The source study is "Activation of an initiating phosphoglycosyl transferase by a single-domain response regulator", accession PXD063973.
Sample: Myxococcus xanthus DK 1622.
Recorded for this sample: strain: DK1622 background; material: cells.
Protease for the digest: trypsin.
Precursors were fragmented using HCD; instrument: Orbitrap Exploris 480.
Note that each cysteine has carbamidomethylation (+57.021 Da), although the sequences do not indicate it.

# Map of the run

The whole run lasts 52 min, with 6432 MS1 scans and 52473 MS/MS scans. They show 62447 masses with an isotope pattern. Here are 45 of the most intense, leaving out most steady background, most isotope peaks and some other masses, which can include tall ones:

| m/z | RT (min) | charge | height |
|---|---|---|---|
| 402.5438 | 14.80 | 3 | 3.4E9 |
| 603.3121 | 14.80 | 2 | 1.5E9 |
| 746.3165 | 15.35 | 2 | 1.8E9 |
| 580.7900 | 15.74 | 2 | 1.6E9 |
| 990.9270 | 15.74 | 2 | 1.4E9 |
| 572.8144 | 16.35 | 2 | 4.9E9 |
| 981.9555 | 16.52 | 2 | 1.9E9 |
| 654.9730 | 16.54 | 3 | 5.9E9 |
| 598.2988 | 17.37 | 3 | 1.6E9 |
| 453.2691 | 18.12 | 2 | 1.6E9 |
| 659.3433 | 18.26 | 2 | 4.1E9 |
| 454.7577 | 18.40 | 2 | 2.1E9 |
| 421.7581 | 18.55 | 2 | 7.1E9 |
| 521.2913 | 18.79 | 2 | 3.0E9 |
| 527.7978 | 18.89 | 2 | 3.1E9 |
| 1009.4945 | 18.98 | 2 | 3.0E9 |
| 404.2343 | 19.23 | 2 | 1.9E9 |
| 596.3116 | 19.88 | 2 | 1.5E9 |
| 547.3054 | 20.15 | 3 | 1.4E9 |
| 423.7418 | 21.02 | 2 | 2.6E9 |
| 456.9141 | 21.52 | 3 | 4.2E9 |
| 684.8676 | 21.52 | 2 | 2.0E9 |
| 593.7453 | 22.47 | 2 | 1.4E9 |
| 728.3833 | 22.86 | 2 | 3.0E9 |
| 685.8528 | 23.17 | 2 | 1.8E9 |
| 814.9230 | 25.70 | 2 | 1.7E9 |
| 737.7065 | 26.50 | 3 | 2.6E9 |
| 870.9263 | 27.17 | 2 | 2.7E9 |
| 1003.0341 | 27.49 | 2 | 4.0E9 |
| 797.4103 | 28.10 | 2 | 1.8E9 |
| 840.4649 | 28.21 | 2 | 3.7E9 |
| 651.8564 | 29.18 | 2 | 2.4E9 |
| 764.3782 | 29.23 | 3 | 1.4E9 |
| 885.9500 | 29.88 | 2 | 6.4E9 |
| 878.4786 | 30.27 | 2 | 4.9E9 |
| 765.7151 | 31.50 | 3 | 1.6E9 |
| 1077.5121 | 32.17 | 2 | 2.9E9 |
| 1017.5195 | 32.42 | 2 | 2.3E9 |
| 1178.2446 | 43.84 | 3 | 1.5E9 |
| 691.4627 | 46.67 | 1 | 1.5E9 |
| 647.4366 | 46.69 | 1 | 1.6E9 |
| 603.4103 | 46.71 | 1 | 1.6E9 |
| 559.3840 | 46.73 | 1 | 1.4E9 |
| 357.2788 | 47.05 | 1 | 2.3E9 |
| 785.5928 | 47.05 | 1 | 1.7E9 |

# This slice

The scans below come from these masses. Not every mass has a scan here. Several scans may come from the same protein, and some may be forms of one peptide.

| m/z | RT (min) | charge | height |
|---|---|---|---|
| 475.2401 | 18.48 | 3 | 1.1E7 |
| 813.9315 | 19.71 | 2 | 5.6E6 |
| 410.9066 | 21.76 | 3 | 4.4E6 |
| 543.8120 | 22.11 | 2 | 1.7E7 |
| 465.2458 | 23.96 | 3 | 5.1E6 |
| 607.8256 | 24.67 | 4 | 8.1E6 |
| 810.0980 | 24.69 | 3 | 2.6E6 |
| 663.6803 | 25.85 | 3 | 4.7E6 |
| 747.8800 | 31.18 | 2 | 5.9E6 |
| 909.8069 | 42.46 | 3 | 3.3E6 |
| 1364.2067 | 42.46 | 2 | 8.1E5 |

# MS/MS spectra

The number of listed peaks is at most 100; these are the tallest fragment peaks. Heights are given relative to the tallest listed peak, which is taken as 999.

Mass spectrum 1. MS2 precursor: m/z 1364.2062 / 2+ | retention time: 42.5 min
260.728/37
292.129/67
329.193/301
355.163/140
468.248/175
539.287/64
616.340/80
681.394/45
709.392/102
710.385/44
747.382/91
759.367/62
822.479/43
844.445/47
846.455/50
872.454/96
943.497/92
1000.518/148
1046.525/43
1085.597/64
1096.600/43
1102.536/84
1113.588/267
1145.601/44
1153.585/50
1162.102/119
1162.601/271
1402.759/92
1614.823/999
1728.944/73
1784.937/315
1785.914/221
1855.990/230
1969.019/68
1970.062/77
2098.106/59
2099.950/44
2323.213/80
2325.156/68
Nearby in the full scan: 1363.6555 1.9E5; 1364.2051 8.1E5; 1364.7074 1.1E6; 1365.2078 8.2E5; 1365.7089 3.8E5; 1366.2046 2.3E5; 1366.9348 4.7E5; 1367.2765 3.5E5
What each peak is: 329.193 (y3 +PGR), 616.340 (y6 +STV), 747.382 (y7 +M), 846.455 (y8 +V), 1046.525 (y10 +EA), 1145.601 (y11 +V), 1402.759 (y14 +GTV), 1614.823 (y16 +PD), 1784.937 (y18 +GL), 1855.990 (y19 +A), 1969.019 (y20 +I), 2098.106 (y21 +E), 2323.213 (y23 +PQ), 1162.102 (y23^2+), 292.129 (b3 +AGY), 759.367 (b7), 872.454 (b8 +I), 943.497 (b9 +A), 1000.518 (b10 +G), 1113.588 (b11 +L), 1153.585 (y23-17^2+), 1085.597 (a11), 355.163 (internal PQE), 468.248 (internal LPQE), 539.287 (internal PQEIA), 1162.601 (y23^2+ 13C)
Putative peptide: AGYLPQEIAGLPDGTVVEAVMSTVPGR (high, 99%)

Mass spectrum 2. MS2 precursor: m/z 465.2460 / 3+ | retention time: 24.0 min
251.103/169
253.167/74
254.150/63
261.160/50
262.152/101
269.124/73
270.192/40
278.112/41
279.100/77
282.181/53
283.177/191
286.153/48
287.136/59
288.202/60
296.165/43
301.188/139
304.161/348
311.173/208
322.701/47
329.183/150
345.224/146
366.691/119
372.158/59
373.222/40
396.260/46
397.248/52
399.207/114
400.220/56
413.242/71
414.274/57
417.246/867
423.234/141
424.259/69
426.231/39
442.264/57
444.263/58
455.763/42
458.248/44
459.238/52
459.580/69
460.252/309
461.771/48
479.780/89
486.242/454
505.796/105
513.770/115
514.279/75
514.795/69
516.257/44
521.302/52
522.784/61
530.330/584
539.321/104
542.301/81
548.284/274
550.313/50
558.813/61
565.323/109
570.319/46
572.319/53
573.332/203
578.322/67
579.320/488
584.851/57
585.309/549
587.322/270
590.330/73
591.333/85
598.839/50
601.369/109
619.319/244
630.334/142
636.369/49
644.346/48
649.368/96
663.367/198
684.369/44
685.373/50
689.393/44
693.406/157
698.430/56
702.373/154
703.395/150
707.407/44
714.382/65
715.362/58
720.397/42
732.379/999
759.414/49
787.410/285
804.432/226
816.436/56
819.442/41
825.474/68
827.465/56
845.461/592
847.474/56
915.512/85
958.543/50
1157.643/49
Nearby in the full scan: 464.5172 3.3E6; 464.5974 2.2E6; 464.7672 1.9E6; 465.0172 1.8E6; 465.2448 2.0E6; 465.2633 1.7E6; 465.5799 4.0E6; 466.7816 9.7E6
What each peak is: 262.152 (y2 +SR), 399.207 (y3 +H), 486.242 (y4 +S), 585.309 (y5 +V), 732.379 (y6 +F), 366.691 (y6^2+), 845.461 (y7 +L), 423.234 (y7^2+), 958.543 (y8 +L), 479.780 (y8^2+), 558.813 (y10^2+ +GT), 587.322 (y11^2+ +G), 278.112 (b3 +GYG), 715.362 (y6-17), 521.302 (y9-18^2+), 578.322 (y11-18^2+), 644.346 (b7-18), 459.238 (precursor-18^3+), 329.183 (internal GGTL)
Putative peptide: GYGGTLLFVSHSR (high, 99%)
Probable second peptide in the scan: IRYDAPAKLEPALLER, charge 4, m/z 464.52; its peaks: 270.192 (b2), 304.161 (y2), 417.246 (y3), 530.330 (y4), 548.284 (b4), 601.369 (y5), 619.319 (b5), 787.410 (b7), 827.465 (y7)

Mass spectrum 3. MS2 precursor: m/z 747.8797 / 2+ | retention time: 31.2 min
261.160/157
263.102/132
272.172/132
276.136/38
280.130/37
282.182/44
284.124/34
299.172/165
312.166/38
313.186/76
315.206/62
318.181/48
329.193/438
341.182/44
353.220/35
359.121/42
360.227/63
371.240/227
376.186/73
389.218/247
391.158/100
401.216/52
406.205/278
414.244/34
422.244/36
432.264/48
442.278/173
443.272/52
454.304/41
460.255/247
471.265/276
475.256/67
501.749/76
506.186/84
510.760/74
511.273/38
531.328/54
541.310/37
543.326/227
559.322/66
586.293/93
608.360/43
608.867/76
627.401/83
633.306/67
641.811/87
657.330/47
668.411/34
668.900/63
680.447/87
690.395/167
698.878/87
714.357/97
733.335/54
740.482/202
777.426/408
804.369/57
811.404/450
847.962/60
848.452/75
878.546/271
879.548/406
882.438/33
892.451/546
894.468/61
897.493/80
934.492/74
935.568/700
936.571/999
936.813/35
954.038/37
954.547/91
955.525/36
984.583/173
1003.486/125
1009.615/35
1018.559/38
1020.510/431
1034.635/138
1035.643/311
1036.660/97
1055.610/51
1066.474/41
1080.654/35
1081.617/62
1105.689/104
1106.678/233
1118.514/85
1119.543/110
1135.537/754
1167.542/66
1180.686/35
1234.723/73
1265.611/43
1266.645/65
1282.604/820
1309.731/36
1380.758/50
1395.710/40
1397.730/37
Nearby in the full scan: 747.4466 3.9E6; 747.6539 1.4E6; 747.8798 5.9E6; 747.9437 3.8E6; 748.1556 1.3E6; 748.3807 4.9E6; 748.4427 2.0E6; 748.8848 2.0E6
What each peak is: 272.172 (y2 +PR), 329.193 (y3 +G), 442.278 (y4 +L), 543.326 (y5 +T), 690.395 (y6 +F), 777.426 (y7 +S), 389.218 (y7^2+), 892.451 (y8 +D), 1020.510 (y9 +Q), 510.760 (y9^2+), 1135.537 (y10 +D), 1282.604 (y11 +F), 641.811 (y11^2+), 360.227 (b3 +VLF), 475.256 (b4 +D), 312.166 (y3-17), 1003.486 (y9-17), 501.749 (y9-18^2+), 1118.514 (y10-17), 586.293 (b5-17), 359.121 (internal DQD), 376.186 (internal LFD), 506.186 (internal FDQD)
Putative peptide: VLFDQDSFTLGPR (high, 99%)
Probable second peptide in the scan: FLQAVGPTPLVPVR, charge 2, m/z 747.45; its peaks: 261.160 (b2), 371.240 (y3), 460.255 (b4), 559.322 (b5), 680.447 (y6), 878.546 (y8), 935.568 (y9), 1034.635 (y10)

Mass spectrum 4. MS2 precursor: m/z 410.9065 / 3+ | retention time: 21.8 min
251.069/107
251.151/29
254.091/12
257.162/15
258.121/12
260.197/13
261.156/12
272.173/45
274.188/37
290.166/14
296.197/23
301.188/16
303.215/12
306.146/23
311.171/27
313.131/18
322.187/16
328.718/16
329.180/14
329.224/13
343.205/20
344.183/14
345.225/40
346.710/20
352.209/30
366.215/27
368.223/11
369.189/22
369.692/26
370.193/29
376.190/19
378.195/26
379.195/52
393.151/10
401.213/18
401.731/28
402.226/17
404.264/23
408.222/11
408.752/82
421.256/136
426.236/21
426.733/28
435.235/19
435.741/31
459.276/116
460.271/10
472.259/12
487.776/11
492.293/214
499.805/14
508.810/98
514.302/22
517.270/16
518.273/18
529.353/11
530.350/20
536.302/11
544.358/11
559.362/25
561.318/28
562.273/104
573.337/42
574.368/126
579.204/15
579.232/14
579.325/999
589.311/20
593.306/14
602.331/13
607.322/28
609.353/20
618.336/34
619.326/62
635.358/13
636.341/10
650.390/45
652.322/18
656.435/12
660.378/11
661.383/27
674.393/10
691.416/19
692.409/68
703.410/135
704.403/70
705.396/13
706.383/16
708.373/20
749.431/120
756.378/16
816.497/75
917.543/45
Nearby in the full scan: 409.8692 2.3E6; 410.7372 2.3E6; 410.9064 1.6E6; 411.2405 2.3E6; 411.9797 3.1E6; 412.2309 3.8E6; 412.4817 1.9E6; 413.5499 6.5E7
What each peak is: 303.215 (y2 +KR), 404.264 (y3 +T), 574.368 (y5 +GI), 703.410 (y6 +E), 352.209 (y6^2+), 816.497 (y7 +L), 408.752 (y7^2+), 917.543 (y8 +T), 459.276 (y8^2+), 508.810 (y9^2+ +V), 343.205 (y6-18^2+), 499.805 (y9-18^2+)
Putative peptide: DVVTLEGITKR (high, 99%)
Probable second peptide in the scan: AGISAFVR, charge 2, m/z 410.74; its peaks: 274.188 (y2), 329.180 (b4), 421.256 (y3), 492.293 (y4), 579.325 (y5), 692.409 (y6), 749.431 (y7)

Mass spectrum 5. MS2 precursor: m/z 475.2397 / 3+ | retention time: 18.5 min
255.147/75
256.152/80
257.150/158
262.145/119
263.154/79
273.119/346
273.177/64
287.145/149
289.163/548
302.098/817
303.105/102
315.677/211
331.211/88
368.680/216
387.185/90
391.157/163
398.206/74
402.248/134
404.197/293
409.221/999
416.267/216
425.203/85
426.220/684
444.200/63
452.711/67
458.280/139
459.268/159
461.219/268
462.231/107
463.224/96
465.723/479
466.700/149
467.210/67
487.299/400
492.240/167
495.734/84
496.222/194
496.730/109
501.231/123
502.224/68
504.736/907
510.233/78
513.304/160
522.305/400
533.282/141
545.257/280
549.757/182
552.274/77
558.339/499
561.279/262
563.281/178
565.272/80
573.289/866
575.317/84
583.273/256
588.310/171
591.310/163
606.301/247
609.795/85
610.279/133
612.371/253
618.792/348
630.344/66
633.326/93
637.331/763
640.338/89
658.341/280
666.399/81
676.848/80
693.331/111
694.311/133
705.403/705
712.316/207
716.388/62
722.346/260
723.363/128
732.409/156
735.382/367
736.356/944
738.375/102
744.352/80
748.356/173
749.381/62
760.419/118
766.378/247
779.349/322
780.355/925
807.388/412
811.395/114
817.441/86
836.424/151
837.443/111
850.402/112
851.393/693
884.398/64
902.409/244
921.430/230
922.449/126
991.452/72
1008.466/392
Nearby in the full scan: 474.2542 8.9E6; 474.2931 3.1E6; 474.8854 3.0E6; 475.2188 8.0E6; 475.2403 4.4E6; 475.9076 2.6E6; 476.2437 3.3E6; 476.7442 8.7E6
What each peak is: 409.221 (y3 +YAR), 522.305 (y4 +L), 637.331 (y5 +D), 766.378 (y6 +E), 633.326 (y10^2+), 676.848 (y11^2+ +S), 545.257 (b5), 658.341 (b6 +L), 902.409 (b8 +ED), 748.356 (y6-18), 398.206 (b4-18), 640.338 (b6-18), 884.398 (b8-18), 630.344 (a6)
Putative peptide: ASKEELEDLYAR (high, 99%)
Probable second peptide in the scan: DADLSNAYFHGGR, charge 3, m/z 474.88; its peaks: 289.163 (y3), 302.098 (b3), 426.220 (y4), 573.289 (y5), 736.356 (y6), 807.388 (y7), 921.430 (y8), 1008.466 (y9)

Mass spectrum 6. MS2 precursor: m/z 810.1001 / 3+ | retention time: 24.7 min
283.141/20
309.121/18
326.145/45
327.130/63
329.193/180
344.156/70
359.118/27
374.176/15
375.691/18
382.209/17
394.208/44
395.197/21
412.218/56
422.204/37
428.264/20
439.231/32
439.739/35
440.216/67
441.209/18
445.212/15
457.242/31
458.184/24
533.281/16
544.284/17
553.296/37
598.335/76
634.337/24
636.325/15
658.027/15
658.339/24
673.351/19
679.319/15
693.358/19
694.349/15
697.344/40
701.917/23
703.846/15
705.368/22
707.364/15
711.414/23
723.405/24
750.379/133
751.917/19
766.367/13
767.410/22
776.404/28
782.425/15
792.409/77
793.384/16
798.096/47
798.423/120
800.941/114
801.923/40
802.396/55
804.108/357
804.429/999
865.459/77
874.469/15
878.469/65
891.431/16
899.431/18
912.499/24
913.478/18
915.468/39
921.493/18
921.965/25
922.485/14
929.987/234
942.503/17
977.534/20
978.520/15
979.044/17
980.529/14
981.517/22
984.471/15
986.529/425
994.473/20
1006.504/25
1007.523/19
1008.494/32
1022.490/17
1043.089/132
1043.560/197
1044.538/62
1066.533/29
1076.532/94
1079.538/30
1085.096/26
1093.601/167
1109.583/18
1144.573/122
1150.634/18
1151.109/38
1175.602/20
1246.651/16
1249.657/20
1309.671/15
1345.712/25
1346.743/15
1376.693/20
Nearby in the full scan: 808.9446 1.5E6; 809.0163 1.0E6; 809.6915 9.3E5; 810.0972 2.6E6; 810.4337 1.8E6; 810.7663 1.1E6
What each peak is: 750.379 (y6), 375.691 (y6^2+), 878.469 (y7 +K), 439.739 (y7^2+), 1345.712 (y12), 673.351 (y12^2+), 800.941 (y14^2+ +VR), 865.459 (y15^2+ +E), 929.987 (y16^2+ +E), 986.529 (y17^2+ +I), 1043.089 (y18^2+ +I), 1093.601 (y19^2+ +T), 1150.634 (y20^2+ +N), 344.156 (b3 +QNT), 457.242 (b4 +I), 977.534 (y17-18^2+), 1085.096 (y19-17^2+), 326.145 (b3-18), 327.130 (b3-17), 439.231 (b4-18), 440.216 (b4-17), 553.296 (b5-17), 1066.533 (b9-17), 533.281 (b9-18^2+), 1346.743 (b12-18), 767.410 (b14-17^2+), 804.108 (precursor-18^3+), 804.429 (precursor-17^3+), 412.218 (internal ADKP)
Putative peptide: QNTIIEEVRPLAADKPESYVR (high, 99%)

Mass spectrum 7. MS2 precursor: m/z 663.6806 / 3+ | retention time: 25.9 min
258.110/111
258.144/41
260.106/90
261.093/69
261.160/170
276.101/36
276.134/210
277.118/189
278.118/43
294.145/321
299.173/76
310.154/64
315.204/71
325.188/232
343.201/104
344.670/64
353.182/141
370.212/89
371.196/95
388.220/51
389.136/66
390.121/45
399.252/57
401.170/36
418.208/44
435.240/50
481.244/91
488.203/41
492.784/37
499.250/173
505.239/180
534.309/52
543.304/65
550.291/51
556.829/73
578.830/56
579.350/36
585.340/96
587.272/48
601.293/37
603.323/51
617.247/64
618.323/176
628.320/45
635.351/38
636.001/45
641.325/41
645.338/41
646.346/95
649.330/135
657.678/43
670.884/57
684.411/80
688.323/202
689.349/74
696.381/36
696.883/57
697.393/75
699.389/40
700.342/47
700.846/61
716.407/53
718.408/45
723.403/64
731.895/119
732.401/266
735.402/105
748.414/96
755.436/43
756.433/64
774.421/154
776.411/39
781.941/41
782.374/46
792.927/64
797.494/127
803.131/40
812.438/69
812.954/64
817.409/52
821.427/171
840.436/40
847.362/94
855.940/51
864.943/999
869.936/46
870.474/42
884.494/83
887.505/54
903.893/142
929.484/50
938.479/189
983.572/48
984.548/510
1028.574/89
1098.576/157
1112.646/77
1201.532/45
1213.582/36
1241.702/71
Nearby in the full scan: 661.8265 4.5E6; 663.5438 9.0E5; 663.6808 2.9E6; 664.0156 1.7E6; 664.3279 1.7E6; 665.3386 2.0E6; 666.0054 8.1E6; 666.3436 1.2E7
What each peak is: 418.208 (y4), 505.239 (y5 +S), 618.323 (y6 +L), 774.421 (y8 +GV), 887.505 (y9 +I), 984.548 (y10 +P), 492.784 (y10^2+), 1112.646 (y11 +K), 556.829 (y11^2+), 1241.702 (y12 +E), 670.884 (y13^2+ +V), 735.402 (y14^2+ +E), 792.927 (y15^2+ +D), 821.427 (y16^2+ +G), 864.943 (y17^2+ +S), 938.479 (y18^2+ +F), 261.160 (b2 +LF), 488.203 (y5-17), 601.293 (y6-17), 699.389 (y7-18), 870.474 (y9-17), 435.240 (y9-18^2+), 812.438 (y16-18^2+), 855.940 (y17-18^2+), 929.484 (y18-18^2+), 628.320 (b12-17^2+), 657.678 (precursor-18^3+), 258.144 (internal LSG), 401.170 (internal GDEV)
Putative peptide: LFSGDEVEKPIGVLSGGER (high, 99%)

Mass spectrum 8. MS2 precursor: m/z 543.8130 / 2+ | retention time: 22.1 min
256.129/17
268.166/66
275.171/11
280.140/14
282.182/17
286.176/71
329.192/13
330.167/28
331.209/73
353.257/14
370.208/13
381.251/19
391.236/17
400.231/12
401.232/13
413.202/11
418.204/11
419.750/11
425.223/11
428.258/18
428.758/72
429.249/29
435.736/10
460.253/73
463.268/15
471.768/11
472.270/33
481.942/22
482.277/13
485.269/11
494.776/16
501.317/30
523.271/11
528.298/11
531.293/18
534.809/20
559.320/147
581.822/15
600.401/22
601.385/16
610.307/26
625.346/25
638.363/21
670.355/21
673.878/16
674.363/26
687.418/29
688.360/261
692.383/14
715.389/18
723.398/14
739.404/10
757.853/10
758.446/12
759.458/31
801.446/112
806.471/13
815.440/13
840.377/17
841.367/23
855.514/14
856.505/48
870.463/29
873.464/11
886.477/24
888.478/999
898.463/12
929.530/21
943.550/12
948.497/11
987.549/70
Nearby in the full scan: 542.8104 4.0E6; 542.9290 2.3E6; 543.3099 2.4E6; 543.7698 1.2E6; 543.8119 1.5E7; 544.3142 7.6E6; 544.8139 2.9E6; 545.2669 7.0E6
What each peak is: 331.209 (y3 +GVR), 460.253 (y4 +E), 559.320 (y5 +V), 688.360 (y6 +E), 801.446 (y7 +L), 888.478 (y8 +S), 987.549 (y9 +V), 286.176 (b3 +VVS), 528.298 (b5 +LE), 670.355 (y6-18), 870.463 (y8-18), 435.736 (y8-18^2+), 485.269 (y9-18^2+), 268.166 (b3-18), 381.251 (b4-18), 534.809 (precursor-18^2+), 330.167 (internal SLE)
Putative peptide: VVSLEVEGVR (high, 99%)

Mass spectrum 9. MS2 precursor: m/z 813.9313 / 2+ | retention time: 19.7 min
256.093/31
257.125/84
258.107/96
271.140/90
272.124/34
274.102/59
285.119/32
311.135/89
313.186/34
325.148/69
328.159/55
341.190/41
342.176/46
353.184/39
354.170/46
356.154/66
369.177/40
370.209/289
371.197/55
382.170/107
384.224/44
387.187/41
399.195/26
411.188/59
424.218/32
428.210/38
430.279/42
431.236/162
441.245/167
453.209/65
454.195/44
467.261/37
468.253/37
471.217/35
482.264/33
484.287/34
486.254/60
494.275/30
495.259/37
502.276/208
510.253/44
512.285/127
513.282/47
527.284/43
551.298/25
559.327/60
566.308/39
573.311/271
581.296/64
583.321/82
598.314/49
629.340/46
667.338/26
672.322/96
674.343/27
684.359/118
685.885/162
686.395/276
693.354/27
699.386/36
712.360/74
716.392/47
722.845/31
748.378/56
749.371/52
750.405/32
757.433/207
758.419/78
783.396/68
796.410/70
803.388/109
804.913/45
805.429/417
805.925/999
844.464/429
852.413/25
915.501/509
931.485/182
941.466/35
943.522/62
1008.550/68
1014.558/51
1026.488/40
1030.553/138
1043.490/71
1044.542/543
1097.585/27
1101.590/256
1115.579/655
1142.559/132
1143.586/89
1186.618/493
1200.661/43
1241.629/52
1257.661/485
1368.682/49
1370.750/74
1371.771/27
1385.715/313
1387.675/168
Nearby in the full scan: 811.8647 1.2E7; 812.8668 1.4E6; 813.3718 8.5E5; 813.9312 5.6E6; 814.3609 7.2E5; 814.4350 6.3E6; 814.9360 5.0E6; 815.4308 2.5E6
What each peak is: 431.236 (y4), 502.276 (y5 +A), 573.311 (y6 +A), 686.395 (y7 +L), 757.433 (y8 +A), 844.464 (y9 +S), 915.501 (y10 +A), 1044.542 (y11 +E), 1115.579 (y12 +A), 1186.618 (y13 +A), 1257.661 (y14 +A), 1385.715 (y15 +Q), 693.354 (y15^2+), 370.209 (b3 +LQQ), 441.245 (b4 +A), 512.285 (b5 +A), 583.321 (b6 +A), 712.360 (b7 +E), 783.396 (b8 +A), 941.466 (b10 +SA), 1368.682 (y15-17), 684.359 (y15-18^2+), 748.378 (y16-18^2+), 353.184 (b3-17), 424.218 (b4-17), 494.275 (b5-18), 495.259 (b5-17), 852.413 (b9-18), 484.287 (a5), 257.125 (internal QQ), 271.140 (internal QAA), 272.124 (internal AAE), 313.186 (internal LAAG), 328.159 (internal QQA), 342.176 (internal QAAA)
Putative peptide: LQQAAAEASALAAGQAR (high, 99%)
Probable second peptide in the scan: LKDEEAQVALEVER, charge 2, m/z 814.93; its peaks: 486.254 (b4), 716.392 (y6), 943.522 (y8), 1014.558 (y9), 1097.585 (b10), 1387.675 (y12)

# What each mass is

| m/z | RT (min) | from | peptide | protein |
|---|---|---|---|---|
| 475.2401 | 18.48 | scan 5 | ASKEELEDLYAR | Probable ATP-binding protein YbiT (Q1D735) |
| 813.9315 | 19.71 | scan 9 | LQQAAAEASALAAGQAR | Probable ATP-binding protein YbiT (Q1D735) |
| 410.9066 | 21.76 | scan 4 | DVVTLEGITKR | Probable ATP-binding protein YbiT (Q1D735) |
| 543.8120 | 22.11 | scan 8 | VVSLEVEGVR | Probable ATP-binding protein YbiT (Q1D735) |
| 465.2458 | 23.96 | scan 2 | GYGGTLLFVSHSR | Probable ATP-binding protein YbiT (Q1D735) |
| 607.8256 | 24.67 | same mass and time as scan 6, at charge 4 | QNTIIEEVRPLAADKPESYVR | Probable ATP-binding protein YbiT (Q1D735) |
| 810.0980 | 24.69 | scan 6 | QNTIIEEVRPLAADKPESYVR | Probable ATP-binding protein YbiT (Q1D735) |
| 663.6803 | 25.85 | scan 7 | LFSGDEVEKPIGVLSGGER | Probable ATP-binding protein YbiT (Q1D735) |
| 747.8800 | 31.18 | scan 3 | VLFDQDSFTLGPR | Probable ATP-binding protein YbiT (Q1D735) |
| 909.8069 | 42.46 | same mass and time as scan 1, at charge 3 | AGYLPQEIAGLPDGTVVEAVMSTVPGR | Probable ATP-binding protein YbiT (Q1D735) |
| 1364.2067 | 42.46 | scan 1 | AGYLPQEIAGLPDGTVVEAVMSTVPGR | Probable ATP-binding protein YbiT (Q1D735) |

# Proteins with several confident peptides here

- Scans 1, 2, 3, 4, 5, 6, 7, 8 and 9: 9 peptides of Probable ATP-binding protein YbiT (MXAN_3339, Q1D735). These scans cover residues 17-29, 68-94, 230-239, 325-335, 405-425, 432-450, 489-501, 536-552 and 630-641 of its 657 residues.